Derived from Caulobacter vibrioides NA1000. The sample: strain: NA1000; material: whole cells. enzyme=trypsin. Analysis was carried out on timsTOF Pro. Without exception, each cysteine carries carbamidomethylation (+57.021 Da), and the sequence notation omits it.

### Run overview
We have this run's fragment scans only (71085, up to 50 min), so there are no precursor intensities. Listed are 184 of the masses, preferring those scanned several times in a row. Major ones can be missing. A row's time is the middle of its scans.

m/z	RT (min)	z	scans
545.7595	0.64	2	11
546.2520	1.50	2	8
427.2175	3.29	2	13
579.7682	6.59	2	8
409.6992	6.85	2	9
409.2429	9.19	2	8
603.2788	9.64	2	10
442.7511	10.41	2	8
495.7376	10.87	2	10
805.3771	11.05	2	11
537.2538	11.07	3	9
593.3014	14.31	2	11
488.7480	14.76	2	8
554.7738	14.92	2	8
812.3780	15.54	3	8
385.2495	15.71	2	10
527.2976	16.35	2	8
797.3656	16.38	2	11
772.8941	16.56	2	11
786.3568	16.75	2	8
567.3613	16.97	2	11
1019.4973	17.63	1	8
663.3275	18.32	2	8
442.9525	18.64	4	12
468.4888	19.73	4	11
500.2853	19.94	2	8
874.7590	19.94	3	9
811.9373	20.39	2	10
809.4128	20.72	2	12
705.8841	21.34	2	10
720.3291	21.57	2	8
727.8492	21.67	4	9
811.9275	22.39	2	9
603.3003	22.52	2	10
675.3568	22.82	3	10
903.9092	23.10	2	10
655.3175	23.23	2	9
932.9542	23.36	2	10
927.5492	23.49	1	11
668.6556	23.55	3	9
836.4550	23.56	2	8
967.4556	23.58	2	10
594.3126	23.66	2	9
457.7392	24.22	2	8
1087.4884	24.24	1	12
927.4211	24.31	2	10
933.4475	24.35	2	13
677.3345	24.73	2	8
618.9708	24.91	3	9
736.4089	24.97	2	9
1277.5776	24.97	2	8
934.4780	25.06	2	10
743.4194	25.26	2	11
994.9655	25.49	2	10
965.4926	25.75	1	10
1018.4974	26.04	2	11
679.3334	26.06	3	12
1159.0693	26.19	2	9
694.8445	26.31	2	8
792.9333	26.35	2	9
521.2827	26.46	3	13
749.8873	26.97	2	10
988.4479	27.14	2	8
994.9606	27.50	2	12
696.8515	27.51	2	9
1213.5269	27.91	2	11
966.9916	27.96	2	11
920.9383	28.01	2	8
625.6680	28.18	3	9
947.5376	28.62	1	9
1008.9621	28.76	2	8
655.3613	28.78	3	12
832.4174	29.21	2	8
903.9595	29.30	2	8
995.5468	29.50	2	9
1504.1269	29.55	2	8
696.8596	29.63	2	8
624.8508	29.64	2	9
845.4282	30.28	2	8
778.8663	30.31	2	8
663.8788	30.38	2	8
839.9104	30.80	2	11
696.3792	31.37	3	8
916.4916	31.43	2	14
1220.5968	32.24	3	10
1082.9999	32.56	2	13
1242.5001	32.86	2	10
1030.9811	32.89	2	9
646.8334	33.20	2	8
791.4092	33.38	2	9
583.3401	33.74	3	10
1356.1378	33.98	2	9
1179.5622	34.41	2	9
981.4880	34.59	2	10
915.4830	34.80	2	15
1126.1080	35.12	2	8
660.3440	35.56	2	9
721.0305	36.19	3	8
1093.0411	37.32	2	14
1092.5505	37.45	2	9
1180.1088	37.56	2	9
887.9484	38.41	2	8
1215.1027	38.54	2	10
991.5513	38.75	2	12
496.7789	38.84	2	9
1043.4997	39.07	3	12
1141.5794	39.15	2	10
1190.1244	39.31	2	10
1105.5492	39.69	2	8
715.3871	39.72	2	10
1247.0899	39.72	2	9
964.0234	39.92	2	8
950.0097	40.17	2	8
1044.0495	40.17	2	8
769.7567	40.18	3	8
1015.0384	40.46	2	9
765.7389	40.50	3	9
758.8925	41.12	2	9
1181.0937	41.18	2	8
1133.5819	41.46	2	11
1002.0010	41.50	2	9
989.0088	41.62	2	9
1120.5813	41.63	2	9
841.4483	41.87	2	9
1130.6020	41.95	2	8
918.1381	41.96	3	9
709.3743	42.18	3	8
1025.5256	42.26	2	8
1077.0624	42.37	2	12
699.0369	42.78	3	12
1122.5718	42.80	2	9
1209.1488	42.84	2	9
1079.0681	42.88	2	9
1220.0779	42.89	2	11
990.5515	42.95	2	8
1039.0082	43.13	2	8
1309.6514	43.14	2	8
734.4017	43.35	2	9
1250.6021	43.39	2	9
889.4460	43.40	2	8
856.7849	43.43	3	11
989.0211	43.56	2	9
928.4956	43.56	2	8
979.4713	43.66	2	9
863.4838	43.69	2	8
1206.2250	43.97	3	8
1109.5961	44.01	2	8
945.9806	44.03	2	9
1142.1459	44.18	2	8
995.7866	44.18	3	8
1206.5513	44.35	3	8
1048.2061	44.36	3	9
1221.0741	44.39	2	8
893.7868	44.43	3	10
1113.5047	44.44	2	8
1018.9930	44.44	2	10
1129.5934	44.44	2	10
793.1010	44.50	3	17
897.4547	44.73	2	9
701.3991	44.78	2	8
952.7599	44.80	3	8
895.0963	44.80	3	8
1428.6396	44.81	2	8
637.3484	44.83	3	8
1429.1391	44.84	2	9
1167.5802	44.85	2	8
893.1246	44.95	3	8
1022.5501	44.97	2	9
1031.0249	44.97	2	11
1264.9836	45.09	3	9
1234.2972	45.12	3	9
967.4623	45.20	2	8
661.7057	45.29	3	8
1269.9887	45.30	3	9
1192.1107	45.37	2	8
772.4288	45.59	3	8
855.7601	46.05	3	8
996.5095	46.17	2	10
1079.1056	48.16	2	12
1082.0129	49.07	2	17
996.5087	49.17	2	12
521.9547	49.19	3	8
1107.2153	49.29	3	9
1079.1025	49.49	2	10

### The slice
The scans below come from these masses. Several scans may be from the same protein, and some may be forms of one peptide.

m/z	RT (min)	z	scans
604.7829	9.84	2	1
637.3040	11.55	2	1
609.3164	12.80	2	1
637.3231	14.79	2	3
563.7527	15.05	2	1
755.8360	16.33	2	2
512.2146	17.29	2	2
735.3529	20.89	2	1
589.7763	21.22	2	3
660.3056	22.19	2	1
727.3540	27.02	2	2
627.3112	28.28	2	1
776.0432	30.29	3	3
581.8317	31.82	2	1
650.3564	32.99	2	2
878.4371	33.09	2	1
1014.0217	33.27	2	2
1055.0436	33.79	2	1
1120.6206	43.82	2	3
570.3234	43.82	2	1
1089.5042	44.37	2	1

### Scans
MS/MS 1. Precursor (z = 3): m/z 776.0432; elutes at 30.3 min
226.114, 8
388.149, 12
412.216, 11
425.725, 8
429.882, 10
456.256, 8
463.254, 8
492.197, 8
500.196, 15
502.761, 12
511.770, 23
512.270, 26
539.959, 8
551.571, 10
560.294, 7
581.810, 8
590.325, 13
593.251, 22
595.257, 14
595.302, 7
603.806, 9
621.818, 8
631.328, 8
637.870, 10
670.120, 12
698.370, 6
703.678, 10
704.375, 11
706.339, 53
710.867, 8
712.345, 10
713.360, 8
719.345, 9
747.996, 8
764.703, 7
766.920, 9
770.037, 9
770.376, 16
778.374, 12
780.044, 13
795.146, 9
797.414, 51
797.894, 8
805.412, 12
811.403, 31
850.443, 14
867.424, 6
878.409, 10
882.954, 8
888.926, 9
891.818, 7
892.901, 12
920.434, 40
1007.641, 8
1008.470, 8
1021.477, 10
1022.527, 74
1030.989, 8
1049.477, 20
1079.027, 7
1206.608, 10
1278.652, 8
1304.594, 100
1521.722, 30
Matched peaks: y3-NH3 at 388.149, y4 at 492.197, int. PSAED at 500.196, b9-H2O 2+ at 502.761, b9 2+ at 511.770, b9 2+ isotope at 512.270, b10 2+ at 560.294, y5 at 593.251, b11-NH3 2+ at 595.302, b11 2+ at 603.806, y6 at 706.339, parent-H2O 3+ at 770.037, parent-NH3 3+ at 770.376, b7 at 797.414, y7 at 805.412, b16 2+ at 867.424, y16 2+ at 878.409, y8 at 920.434, b9 at 1022.527, y9 at 1049.477, b11 at 1206.608, y12 at 1304.594, b14 at 1521.722
Putative IDs:
1. ATLERPEPQPSAEDVLTSDDR	near certain

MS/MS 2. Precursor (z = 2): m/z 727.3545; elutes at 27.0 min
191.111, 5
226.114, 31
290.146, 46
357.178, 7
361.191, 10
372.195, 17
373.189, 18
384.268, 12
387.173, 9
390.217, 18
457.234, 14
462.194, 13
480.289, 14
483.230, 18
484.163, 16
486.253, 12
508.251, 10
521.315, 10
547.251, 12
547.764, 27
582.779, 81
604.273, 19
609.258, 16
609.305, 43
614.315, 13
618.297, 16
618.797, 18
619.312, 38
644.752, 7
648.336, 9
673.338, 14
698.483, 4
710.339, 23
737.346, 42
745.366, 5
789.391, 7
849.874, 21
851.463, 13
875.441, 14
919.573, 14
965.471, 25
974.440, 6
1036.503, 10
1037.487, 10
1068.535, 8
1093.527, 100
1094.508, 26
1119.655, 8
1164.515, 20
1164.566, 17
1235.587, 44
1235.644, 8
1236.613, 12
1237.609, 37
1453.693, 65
Matched peaks: b3 at 290.146, int. GADI at 357.178, b4 at 361.191, y4-H2O at 462.194, y8 2+ at 483.230, int. DIKE at 486.253, y11 2+ at 582.779, b7 at 604.273, y5 at 609.258, y12-H2O 2+ at 609.305, y12 2+ at 618.297, y12 2+ isotope at 618.797, y6 at 737.346, y8 at 965.471, y9 at 1036.503, y10 at 1093.527, y11 at 1164.566, y12 at 1235.587, parent at 1453.693
Putative IDs:
1. AFAAGADIKEMSDK	near certain

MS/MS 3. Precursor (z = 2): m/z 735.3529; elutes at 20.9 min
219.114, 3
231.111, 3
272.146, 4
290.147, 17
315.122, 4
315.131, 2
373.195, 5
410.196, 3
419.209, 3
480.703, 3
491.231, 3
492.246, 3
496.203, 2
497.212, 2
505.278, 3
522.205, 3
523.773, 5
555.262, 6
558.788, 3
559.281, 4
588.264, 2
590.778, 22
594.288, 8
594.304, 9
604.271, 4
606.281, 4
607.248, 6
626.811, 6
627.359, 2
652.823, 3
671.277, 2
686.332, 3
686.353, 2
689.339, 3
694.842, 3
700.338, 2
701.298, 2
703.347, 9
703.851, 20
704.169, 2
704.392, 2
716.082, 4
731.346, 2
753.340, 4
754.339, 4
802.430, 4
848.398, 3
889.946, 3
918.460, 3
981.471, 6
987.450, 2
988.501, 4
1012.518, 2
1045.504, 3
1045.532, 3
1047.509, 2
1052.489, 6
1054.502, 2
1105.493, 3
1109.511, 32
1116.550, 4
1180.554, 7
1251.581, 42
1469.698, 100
Relative to scan 2, the neutral mass is about 16.00 Da heavier. The peaks in common include that scan's b3 and b7. Shifted by that mass, divided by the ion's charge: that scan's y6 to 753.340, y8 to 981.471, y8 2+ to 491.231, y9 to 1052.489, y10 to 1109.511.
Matched peaks: b2 at 219.114, b3 at 290.147, int. AGAD at 315.131, y8 2+ at 491.231, y4 at 496.203, y10 2+ at 555.262, y11 2+ at 590.778, b7 at 604.271, y5-H2O at 607.248, parent-CH4SO 2+ at 703.347, y6 at 753.340, y7-CH4SO at 802.430, y8 at 981.471, y9 at 1052.489, y10 at 1109.511, y11-CH4SO at 1116.550, y11 at 1180.554, y12 at 1251.581, parent at 1469.698
Putative IDs:
1. AFAAGADIKEM[Oxidation]SDK	near certain

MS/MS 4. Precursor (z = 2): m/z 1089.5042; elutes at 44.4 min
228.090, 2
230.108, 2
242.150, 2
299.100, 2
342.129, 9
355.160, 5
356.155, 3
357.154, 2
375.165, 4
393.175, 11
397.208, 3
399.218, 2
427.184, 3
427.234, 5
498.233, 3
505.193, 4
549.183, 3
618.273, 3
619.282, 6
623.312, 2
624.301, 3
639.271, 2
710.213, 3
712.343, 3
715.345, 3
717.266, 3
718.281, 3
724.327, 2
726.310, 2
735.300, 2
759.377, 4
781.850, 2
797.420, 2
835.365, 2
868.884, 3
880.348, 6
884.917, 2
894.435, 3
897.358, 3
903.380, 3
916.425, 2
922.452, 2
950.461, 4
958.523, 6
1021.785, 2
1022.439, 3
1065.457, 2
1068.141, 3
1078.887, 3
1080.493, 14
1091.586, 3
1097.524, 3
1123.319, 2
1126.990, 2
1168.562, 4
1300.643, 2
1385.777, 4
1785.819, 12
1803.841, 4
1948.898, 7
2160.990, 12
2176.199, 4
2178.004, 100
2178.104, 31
Matched peaks: int. PED at 342.129, b3-H2O at 375.165, b3 at 393.175, int. YPED at 505.193, int. PEDYL at 618.273, b6-NH3 at 717.266, y15-NH3 2+ at 884.917, b7 at 897.358, y8 at 950.461, parent-H2O 2+ at 1080.493, y9 at 1097.524, y10 at 1168.562, y15 at 1785.819, y16 at 1948.898, parent at 2178.004
Putative IDs:
1. QTYPEDYLAFETEMITAR	very likely

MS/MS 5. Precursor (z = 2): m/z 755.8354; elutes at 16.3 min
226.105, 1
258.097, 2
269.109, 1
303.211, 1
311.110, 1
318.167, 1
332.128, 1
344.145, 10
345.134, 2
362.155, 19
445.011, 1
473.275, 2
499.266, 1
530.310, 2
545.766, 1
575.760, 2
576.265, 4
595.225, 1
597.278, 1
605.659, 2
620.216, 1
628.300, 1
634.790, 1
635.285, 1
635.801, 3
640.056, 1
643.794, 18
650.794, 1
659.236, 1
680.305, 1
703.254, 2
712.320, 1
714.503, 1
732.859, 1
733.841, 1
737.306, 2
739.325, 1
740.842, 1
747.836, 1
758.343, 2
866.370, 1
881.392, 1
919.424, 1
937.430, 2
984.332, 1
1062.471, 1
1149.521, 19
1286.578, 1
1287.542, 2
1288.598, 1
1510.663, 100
Matched peaks: b3-H2O at 344.145, b3 at 362.155, y4 at 473.275, y5 at 530.310, int. PDYED at 620.216, y6-NH3 at 628.300, y11-H2O 2+ at 634.790, y11-NH3 2+ at 635.285, y11 2+ at 643.794, y12 2+ at 712.320, b6 at 737.306, y8-H2O at 919.424, y8 at 937.430, y10 at 1149.521, y11 at 1286.578, parent at 1510.663
Putative IDs:
1. SHHPDYEDGGQLR	near certain

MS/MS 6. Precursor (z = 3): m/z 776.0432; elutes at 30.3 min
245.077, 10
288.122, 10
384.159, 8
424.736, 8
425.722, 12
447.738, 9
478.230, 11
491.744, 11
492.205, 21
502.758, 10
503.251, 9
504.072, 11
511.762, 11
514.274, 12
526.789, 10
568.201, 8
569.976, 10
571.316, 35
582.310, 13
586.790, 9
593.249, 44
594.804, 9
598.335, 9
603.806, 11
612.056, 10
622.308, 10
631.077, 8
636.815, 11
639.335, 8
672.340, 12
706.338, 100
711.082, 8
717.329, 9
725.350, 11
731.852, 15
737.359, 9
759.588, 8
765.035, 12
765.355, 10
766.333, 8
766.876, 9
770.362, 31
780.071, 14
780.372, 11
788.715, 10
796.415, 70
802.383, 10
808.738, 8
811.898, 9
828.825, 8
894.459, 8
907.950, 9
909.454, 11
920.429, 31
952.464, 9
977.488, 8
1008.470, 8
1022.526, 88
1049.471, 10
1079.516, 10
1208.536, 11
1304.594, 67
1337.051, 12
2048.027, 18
Same precursor as scan 1 and at about the same time. The peaks in common include that scan's b9 2+, b11 2+, y4, y5, y6, y8, y9 and y12.
Matched peaks: int. ED at 245.077, y5-H2O 2+ at 288.122, b8 2+ at 447.738, y4 at 492.205, b9-H2O 2+ at 502.758, b9-NH3 2+ at 503.251, b9 2+ at 511.762, b5 at 571.316, y5 at 593.249, b11-H2O 2+ at 594.804, b11 2+ at 603.806, b12 2+ at 639.335, y6 at 706.338, y14 2+ at 765.355, parent-NH3 3+ at 770.362, b15-NH3 2+ at 802.383, b8 at 894.459, b17-NH3 2+ at 909.454, y8 at 920.429, b18-H2O 2+ at 952.464, b9 at 1022.526, y9 at 1049.471, y12 at 1304.594
Putative IDs:
1. ATLERPEPQPSAEDVLTSDDR	near certain

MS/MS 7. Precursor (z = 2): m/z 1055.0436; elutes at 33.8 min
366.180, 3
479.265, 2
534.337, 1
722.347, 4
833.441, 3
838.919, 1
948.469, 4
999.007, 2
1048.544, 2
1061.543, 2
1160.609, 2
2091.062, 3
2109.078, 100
Matched peaks: b3 at 366.180, b4 at 479.265, b6 at 722.347, y8 at 833.441, y9 at 948.469, b10 at 1048.544, y10 at 1061.543, y11 at 1160.609, parent at 2109.078
Putative IDs:
1. LHDLQDGAVVIDGQDVSTVK	very likely

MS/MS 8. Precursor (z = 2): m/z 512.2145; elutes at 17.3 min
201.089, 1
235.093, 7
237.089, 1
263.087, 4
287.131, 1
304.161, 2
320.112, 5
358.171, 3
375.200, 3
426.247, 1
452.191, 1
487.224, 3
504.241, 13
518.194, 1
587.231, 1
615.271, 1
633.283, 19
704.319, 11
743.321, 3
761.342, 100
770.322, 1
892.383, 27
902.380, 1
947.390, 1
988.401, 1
Matched peaks: int. AE at 201.089, a2 at 235.093, b2 at 263.087, y2-NH3 at 287.131, y2 at 304.161, b3 at 320.112, y3-NH3 at 358.171, y3 at 375.200, y4 at 504.241, y5-H2O at 615.271, y5 at 633.283, y6 at 704.319, y7-H2O at 743.321, y7 at 761.342, y8 at 892.383
Putative IDs:
1. MMGAEEAER	near certain

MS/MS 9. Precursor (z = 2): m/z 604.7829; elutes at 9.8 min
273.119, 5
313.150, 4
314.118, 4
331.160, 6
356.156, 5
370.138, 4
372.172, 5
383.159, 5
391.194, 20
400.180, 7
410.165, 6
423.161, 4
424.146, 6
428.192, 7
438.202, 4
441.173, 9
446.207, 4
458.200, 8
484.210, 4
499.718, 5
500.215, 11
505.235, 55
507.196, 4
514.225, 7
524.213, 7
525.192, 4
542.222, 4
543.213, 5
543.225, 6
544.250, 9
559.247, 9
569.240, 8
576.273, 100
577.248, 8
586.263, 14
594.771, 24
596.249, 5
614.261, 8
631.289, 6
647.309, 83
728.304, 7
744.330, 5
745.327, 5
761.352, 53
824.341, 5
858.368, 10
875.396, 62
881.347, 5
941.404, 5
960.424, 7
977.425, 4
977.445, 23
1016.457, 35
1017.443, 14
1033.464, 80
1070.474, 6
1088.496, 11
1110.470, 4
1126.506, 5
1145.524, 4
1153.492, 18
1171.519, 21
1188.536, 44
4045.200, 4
Matched peaks: nothing assigned
Putative IDs: not identified
A peptide near this m/z would explain some peaks: TAGTNNAANTDR/2 at m/z 603.28, with b4 at 331.160, y3 at 391.194, y4 at 505.235, b6 at 559.247, y5 at 576.273, y6 at 647.309, y7 at 761.352, y8 at 875.396, y10 at 1033.464

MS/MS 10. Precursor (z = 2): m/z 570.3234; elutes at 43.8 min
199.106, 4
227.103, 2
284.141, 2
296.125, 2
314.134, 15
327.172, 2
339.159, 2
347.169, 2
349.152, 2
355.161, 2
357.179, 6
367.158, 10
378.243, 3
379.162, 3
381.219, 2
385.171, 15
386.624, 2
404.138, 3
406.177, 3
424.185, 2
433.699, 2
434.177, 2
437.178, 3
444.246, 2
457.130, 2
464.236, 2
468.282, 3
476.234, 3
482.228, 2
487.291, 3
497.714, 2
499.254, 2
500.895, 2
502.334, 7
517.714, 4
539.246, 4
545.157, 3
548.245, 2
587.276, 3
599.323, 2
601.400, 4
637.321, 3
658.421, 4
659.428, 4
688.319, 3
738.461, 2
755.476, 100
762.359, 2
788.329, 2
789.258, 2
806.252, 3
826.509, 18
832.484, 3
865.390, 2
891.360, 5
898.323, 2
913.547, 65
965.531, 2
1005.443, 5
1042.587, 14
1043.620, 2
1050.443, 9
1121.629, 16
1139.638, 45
Matched peaks: a2 at 199.106, b2 at 227.103, b3-H2O at 296.125, b3 at 314.134, a4 at 357.179, b4-H2O at 367.158, y7 2+ at 378.243, b4 at 385.171, int. PGVTL at 468.282, b5 at 482.228, y4 at 502.334, b6 at 539.246, y5 at 601.400, y6 at 658.421, y7 at 755.476, y8 at 826.509, y9 at 913.547, b10 at 965.531, y10 at 1042.587, parent at 1139.638
Putative IDs:
1. PESAPGVTLIR	near certain

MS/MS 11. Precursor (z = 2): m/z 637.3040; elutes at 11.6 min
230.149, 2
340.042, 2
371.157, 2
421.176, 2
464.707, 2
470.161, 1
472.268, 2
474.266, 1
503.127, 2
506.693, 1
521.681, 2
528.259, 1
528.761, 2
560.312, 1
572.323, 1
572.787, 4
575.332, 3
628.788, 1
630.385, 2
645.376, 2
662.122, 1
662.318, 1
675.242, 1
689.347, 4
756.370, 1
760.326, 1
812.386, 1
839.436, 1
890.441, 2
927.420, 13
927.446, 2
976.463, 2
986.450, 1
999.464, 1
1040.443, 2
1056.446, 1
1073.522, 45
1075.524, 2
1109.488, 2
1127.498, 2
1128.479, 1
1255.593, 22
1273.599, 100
Matched peaks: y10-H2O 2+ at 528.259, y10-NH3 2+ at 528.761, y11 2+ at 572.787, parent-NH3 2+ at 628.788, y6 at 689.347, y9 at 976.463, b10 at 1056.446, y10 at 1073.522, b11-H2O at 1109.488, b11 at 1127.498, parent at 1273.599
Putative IDs:
1. EAPSAEDREAAK	near certain

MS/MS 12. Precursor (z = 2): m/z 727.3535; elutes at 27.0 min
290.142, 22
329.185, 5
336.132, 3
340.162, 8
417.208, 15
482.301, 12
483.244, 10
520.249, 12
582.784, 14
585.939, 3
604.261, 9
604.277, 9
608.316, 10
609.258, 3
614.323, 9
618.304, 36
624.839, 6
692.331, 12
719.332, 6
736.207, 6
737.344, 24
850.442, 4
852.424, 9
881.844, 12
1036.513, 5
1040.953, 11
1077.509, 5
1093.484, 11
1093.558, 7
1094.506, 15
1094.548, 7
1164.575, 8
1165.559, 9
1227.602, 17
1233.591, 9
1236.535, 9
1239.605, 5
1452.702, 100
Same precursor as scan 2 and at about the same time. The peaks in common include that scan's b7, y5, y6, y9, y11, y11 2+ and y12 2+.
Matched peaks: y7-NH3 2+ at 417.208, y8 2+ at 483.244, y11 2+ at 582.784, b7 at 604.277, y5 at 609.258, y12 2+ at 618.304, y6-H2O at 719.332, y6 at 737.344, y7 at 850.442, y9 at 1036.513, y11 at 1164.575
Putative IDs:
1. AFAAGADIKEMSDK	very likely

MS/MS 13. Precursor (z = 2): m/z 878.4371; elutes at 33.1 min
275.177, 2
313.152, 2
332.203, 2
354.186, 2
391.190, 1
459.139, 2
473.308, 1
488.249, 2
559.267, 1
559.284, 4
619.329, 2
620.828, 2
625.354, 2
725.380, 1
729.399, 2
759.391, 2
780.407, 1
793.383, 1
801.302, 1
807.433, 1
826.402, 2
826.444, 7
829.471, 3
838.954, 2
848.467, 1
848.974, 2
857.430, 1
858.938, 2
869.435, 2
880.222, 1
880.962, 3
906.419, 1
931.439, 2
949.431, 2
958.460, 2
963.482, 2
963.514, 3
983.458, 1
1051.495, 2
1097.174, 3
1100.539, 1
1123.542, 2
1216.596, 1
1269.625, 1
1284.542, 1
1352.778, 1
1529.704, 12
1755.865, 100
Matched peaks: y3 at 391.190, b4 at 473.308, y4 at 488.249, y5 at 559.284, y7 at 729.399, b6 at 793.383, y8 at 826.444, parent-H2O 2+ at 869.435, y9 at 963.514, y10 at 1123.542, y13 at 1529.704, parent at 1755.865
Putative IDs:
1. LIFVCCHPAVAPESR	near certain

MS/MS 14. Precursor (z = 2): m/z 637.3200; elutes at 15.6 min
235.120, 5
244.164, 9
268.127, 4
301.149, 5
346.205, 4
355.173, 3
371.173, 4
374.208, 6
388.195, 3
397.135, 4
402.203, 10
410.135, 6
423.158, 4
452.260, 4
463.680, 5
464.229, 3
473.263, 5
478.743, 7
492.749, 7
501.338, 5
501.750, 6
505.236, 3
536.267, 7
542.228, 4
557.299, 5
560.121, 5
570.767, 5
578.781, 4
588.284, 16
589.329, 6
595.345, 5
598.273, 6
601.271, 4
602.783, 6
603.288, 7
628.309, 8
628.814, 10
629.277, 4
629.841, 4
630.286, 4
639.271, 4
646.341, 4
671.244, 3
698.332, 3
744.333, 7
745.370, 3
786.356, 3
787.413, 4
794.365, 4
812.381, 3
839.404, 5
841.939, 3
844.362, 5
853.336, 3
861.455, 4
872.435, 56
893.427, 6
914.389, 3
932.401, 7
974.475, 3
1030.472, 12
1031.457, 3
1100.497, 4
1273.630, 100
Matched peaks: y2 at 244.164, b3 at 301.149, y7 2+ at 388.195, b4 at 402.203, y4 at 452.260, y11-H2O 2+ at 578.781, y5 at 589.329, parent-H2O 2+ at 628.309, parent-NH3 2+ at 628.814, int. PEGHAH at 629.277, y6 at 646.341, y8 at 872.435, b9 at 893.427, b10 at 1030.472, parent at 1273.630
Putative IDs:
1. VSNTPEGHAHPK	near certain

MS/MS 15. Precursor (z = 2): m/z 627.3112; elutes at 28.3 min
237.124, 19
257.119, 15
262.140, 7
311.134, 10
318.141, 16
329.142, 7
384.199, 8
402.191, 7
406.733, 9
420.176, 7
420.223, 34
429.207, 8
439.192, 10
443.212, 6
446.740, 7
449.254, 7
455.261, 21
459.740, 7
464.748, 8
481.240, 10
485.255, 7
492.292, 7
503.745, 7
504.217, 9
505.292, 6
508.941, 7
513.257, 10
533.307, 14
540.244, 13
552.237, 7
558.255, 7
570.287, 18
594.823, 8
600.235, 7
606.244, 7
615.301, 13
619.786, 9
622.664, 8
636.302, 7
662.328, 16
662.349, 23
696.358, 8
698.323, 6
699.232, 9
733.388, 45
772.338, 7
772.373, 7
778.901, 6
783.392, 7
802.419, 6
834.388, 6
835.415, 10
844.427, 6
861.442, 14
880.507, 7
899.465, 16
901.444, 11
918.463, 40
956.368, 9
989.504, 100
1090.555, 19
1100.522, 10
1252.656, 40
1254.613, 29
Matched peaks: a2 at 237.124, int. QAE-H2O at 311.134, b3-H2O at 318.141, int. QAE at 329.142, y3 at 420.223, y8 2+ at 459.740, b5-NH3 at 504.217, y4 at 533.307, y5 at 662.349, y6 at 733.388, b8 at 834.388, y7-NH3 at 844.427, y7 at 861.442, y8-NH3 at 901.444, y8 at 918.463, y9 at 989.504, y10 at 1090.555
Putative IDs:
1. YTAGQAEIWSK	near certain

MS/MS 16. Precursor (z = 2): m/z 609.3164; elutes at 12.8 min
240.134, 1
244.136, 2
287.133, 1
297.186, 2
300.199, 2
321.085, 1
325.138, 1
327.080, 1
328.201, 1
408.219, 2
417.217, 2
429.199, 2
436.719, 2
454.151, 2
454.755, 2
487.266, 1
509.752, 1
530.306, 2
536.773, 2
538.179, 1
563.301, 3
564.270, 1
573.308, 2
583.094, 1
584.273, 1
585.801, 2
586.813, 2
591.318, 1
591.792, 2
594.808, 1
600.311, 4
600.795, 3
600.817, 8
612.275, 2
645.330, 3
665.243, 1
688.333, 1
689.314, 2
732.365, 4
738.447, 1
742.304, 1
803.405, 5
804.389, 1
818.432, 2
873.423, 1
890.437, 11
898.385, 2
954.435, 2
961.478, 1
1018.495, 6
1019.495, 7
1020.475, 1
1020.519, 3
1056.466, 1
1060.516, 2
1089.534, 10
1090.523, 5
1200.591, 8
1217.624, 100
Matched peaks: b3-NH3 at 240.134, b4 at 328.201, y3 at 417.217, y8-H2O 2+ at 436.719, y10 2+ at 509.752, y4 at 530.306, b7 at 573.308, parent-H2O 2+ at 600.311, parent-NH3 2+ at 600.795, y5 at 645.330, b8 at 688.333, y6 at 732.365, y7 at 803.405, y8-NH3 at 873.423, y8 at 890.437, y9 at 961.478, y10 at 1018.495, y11 at 1089.534, parent at 1217.624
Putative IDs:
1. KAGASASDLNQR	near certain

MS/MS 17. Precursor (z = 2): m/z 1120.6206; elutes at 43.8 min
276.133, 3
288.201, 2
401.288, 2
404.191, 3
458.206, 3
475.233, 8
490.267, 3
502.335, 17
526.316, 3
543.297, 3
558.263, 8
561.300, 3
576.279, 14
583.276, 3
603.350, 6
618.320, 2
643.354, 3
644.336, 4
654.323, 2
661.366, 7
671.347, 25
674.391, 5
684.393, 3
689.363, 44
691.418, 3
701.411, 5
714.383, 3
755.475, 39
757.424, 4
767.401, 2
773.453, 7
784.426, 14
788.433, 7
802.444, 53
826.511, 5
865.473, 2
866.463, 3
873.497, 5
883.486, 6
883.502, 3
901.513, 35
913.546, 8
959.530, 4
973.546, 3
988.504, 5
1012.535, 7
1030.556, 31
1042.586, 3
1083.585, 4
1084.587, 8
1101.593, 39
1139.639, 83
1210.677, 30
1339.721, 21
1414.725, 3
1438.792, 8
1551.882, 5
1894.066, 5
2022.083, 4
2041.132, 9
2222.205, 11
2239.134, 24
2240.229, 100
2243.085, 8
Relative to scan 10, this peptide measures about 1100.59 Da heavier. Shared peaks include that scan's y4, y7, y8, y9 and y10. Moved by the same mass: that scan's b3 to 1414.725 (b13 here).
Matched peaks: int. QF at 276.133, y2 at 288.201, y3 at 401.288, int. QFQ at 404.191, b4-NH3 at 458.206, b4 at 475.233, int. FQTL at 490.267, y4 at 502.335, b5-H2O at 558.263, b5 at 576.279, y13-H2O 2+ at 661.366, b6-H2O at 671.347, b6 at 689.363, y7 at 755.475, b7-H2O at 784.426, b7 at 802.444, y8 at 826.511, y17 2+ at 883.502, b8 at 901.513, y9 at 913.546, b9-H2O at 1012.535, b9 at 1030.556, y10 at 1042.586, b10-H2O at 1083.585, b10 at 1101.593, y11 at 1139.639, y12 at 1210.677, y13 at 1339.721, b13 at 1414.725, y14 at 1438.792, y15 at 1551.882, y18 at 1894.066, y19 at 2041.132, parent at 2240.229
Putative IDs:
1. AQFQTLIVEAPESAPGVTLIR	near certain

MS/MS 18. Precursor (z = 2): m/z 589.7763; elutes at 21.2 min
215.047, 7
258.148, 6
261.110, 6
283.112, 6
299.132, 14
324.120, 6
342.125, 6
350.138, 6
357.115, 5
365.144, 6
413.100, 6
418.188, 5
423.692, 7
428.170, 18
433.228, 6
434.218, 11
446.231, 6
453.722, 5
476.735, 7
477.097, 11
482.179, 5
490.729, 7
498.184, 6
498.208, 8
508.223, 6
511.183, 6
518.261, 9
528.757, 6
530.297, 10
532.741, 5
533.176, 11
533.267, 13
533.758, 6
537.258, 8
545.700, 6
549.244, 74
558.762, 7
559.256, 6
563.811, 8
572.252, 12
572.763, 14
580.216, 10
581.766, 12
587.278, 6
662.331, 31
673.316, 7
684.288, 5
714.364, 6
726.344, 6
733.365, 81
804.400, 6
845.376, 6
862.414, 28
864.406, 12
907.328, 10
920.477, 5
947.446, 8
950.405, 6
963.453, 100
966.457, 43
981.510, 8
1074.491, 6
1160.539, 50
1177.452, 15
Matched peaks: b3-H2O at 299.132, y3 at 434.218, y9-H2O 2+ at 537.258, y4 at 549.244, y5 at 662.331, y6 at 733.365, y7-NH3 at 845.376, y7 at 862.414, y8 at 963.453, y9-NH3 at 1074.491
Putative IDs:
1. SQTEAIDQMR	near certain

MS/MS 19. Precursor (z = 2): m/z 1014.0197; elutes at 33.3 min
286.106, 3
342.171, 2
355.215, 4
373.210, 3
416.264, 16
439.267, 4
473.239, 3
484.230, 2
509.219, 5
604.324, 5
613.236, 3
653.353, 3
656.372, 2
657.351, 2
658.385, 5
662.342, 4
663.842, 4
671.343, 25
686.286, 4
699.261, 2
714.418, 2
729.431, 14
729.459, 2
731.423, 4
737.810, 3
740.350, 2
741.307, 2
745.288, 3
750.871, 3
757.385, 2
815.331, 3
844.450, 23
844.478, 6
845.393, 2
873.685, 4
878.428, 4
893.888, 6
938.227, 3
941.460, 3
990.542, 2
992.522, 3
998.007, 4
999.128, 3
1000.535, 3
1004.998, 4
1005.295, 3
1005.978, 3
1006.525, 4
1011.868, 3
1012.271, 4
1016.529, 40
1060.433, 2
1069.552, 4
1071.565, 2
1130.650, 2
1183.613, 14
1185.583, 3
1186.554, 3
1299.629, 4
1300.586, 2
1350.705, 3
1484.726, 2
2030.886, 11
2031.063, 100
Matched peaks: y4 at 416.264, y6 at 658.385, y12-H2O 2+ at 662.342, y12 2+ at 671.343, y7 at 729.431, y8 at 844.450, y9-H2O at 941.460, b11 at 1183.613, y11 at 1185.583
Putative IDs:
1. LVVATSDRPEDDAIEAAVR	very likely

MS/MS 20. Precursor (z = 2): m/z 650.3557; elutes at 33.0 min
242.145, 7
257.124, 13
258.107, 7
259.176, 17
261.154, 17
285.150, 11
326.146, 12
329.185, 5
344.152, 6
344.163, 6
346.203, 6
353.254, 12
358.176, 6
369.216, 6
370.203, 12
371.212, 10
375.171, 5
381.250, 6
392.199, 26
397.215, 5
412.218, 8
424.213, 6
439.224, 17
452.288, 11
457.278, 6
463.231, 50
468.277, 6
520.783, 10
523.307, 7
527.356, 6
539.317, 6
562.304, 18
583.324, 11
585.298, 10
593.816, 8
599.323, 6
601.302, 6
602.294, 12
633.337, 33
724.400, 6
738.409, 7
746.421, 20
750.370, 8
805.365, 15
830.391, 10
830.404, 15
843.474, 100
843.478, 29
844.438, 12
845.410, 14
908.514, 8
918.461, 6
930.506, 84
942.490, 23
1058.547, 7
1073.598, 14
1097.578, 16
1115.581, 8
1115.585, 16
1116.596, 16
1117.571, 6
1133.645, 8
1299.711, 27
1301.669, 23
Matched peaks: int. AGQ at 257.124, y2 at 261.154, b4 at 370.203, y3-NH3 at 375.171, int. PLAV at 381.250, y3 at 392.199, b5-H2O at 439.224, int. PLAVA at 452.288, y4 at 463.231, y10-H2O 2+ at 520.783, y5 at 562.304, int. PLAVAM at 583.324, y12-NH3 2+ at 585.298, y12 2+ at 593.816, y6 at 633.337, b8 at 738.409, y7 at 746.421, y8 at 843.474, b10 at 908.514, y9 at 930.506, y11-H2O at 1097.578, y11 at 1115.585, y11 isotope at 1116.596, parent at 1299.711
Putative IDs:
1. IAGQSPLAVAMNK	near certain

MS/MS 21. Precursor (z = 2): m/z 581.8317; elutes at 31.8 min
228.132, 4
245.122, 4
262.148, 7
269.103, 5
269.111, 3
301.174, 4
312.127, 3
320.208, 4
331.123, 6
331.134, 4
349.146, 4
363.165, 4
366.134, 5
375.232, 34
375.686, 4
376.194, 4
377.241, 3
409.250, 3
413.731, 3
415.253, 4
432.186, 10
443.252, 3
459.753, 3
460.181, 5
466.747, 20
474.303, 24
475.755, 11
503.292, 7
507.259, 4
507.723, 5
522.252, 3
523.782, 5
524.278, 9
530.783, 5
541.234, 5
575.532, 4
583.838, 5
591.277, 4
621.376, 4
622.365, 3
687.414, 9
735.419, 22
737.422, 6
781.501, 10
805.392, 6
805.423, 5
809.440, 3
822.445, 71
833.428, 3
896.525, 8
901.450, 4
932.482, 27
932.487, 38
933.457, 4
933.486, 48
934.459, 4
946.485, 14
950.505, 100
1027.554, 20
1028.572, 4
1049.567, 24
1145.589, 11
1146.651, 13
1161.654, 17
Matched peaks: int. VQ at 228.132, y2-NH3 at 245.122, y2 at 262.148, y3 at 375.232, y8-H2O 2+ at 466.747, y4 at 474.303, y8 2+ at 475.755, b5-H2O at 524.278, y5 at 621.376, y6 at 735.419, y7-NH3 at 805.423, y7 at 822.445, y8-H2O at 932.487, y8-NH3 at 933.486, y8 at 950.505, y9 at 1049.567
Putative IDs:
1. IVQSNFVLSR	near certain

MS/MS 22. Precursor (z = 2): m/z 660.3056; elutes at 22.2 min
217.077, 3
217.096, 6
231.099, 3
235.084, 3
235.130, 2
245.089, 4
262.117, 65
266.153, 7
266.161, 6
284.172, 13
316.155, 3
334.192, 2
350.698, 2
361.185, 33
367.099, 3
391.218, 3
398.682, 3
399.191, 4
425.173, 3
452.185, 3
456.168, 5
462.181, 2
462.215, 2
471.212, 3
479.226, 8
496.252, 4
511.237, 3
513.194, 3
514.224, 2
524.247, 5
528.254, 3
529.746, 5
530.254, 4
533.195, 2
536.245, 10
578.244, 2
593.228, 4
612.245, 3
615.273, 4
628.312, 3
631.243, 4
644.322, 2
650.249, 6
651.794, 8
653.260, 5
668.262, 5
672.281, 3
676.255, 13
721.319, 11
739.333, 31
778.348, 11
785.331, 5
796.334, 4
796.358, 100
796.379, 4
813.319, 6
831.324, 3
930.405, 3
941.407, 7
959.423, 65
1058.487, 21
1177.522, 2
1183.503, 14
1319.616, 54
Matched peaks: b2-NH3 at 245.089, b2 at 262.117, y2-H2O at 266.161, y2 at 284.172, b3 at 361.185, y7 2+ at 398.682, int. PNED at 456.168, y8-H2O 2+ at 471.212, a4 at 496.252, b4 at 524.247, y9 2+ at 529.746, b10-H2O 2+ at 578.244, int. PNEDH at 593.228, parent-NH3 2+ at 651.794, y6-H2O at 721.319, y6 at 739.333, y7-H2O at 778.348, y7 at 796.358, y8-H2O at 941.407, y8 at 959.423, y9 at 1058.487
Putative IDs:
1. FNVYGPNEDHK	near certain

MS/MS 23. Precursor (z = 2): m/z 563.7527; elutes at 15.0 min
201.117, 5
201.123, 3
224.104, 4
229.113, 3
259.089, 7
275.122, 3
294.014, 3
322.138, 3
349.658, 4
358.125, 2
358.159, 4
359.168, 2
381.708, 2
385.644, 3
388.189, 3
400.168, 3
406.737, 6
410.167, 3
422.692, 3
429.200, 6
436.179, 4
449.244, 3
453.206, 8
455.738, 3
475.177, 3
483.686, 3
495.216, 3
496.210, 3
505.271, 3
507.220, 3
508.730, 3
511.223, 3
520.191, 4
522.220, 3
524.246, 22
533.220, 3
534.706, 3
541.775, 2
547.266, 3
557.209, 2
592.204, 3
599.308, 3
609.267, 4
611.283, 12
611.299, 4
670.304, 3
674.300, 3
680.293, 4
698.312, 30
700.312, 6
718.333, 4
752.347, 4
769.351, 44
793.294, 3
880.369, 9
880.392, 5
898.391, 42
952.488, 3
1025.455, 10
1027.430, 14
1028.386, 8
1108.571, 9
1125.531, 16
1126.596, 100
Matched peaks: a2 at 201.123, int. SAY at 322.138, y6 2+ at 349.658, b3 at 358.159, b4 at 429.200, y3-NH3 at 436.179, y3 at 453.206, y4-NH3 at 507.220, y4 at 524.246, y5 at 611.283, b7 at 674.300, y6-H2O at 680.293, y6 at 698.312, y7 at 769.351, y8-H2O at 880.369, y8 at 898.391, y9 at 1027.430
Putative IDs:
1. VEEASSAYDR	near certain

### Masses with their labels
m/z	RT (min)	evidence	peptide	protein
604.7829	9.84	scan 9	unassigned	-
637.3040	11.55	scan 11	EAPSAEDREAAK	DUF2059 domain-containing protein (A0A0H3CB21)
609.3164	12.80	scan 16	KAGASASDLNQR	DUF2059 domain-containing protein (A0A0H3CB21)
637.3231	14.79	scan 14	VSNTPEGHAHPK	SpsF-related cytidylyltransferase (A0A0H3CBW8)
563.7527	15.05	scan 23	VEEASSAYDR	RNA polymerase sigma factor (A0A0H3C6Q7)
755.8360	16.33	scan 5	SHHPDYEDGGQLR	hldD
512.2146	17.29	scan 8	MMGAEEAER	enoyl-CoA hydratase (A0A0H3C490)
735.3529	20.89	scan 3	AFAAGADIKEM[Oxidation]SDK	enoyl-CoA hydratase (A0A0H3C490)
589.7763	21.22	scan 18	SQTEAIDQMR	DUF2059 domain-containing protein (A0A0H3CB21)
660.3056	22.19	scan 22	FNVYGPNEDHK	hldD
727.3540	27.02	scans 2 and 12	AFAAGADIKEMSDK	enoyl-CoA hydratase (A0A0H3C490)
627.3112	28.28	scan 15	YTAGQAEIWSK	Periplasmic protein (A0A0H3C5S3)
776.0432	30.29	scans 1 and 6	ATLERPEPQPSAEDVLTSDDR	RNA polymerase sigma factor (A0A0H3C6Q7)
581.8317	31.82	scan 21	IVQSNFVLSR	hldD
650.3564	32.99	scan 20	IAGQSPLAVAMNK	enoyl-CoA hydratase (A0A0H3C490)
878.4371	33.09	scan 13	LIFVCCHPAVAPESR	RNA polymerase sigma factor (A0A0H3C6Q7)
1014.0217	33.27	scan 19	LVVATSDRPEDDAIEAAVR	SpsF-related cytidylyltransferase (A0A0H3CBW8)
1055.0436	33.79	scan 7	LHDLQDGAVVIDGQDVSTVK	Multidrug resistance ABC transporter, ATP-binding and permease components (A0A0H3CF72)
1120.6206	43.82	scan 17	AQFQTLIVEAPESAPGVTLIR	enoyl-CoA hydratase (A0A0H3C490)
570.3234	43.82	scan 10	PESAPGVTLIR	enoyl-CoA hydratase (A0A0H3C490)
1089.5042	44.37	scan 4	QTYPEDYLAFETEMITAR	DUF2059 domain-containing protein (A0A0H3CB21)

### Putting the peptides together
- Scans 1, 6, 13 and 23: 3 peptides of RNA polymerase sigma factor (CCNA_00393, A0A0H3C6Q7). These scans cover residues 77-97, 106-120 and 374-383 of its 408 residues.
- Scans 2, 3, 8, 10, 12, 17 and 20: 5 peptides of enoyl-CoA hydratase (CCNA_00006, A0A0H3C490). These scans cover residues 2-22, 64-77, 169-177 and 201-213 of its 262 residues.
- Scans 4, 11, 16 and 18: 4 peptides of DUF2059 domain-containing protein (CCNA_02944, A0A0H3CB21). These scans cover residues 59-88, 118-127 and 181-192 of its 246 residues.
- Scans 5, 21 and 22: 3 peptides of ADP-L-glycero-D-manno-heptose-6-epimerase (hldD, A0A0H3C831). These scans cover residues 93-102, 179-189 and 214-226 of its 333 residues.
- Scans 14 and 19: 2 peptides of SpsF-related cytidylyltransferase (CCNA_02946, A0A0H3CBW8). These scans cover residues 45-63 and 123-134 of its 238 residues.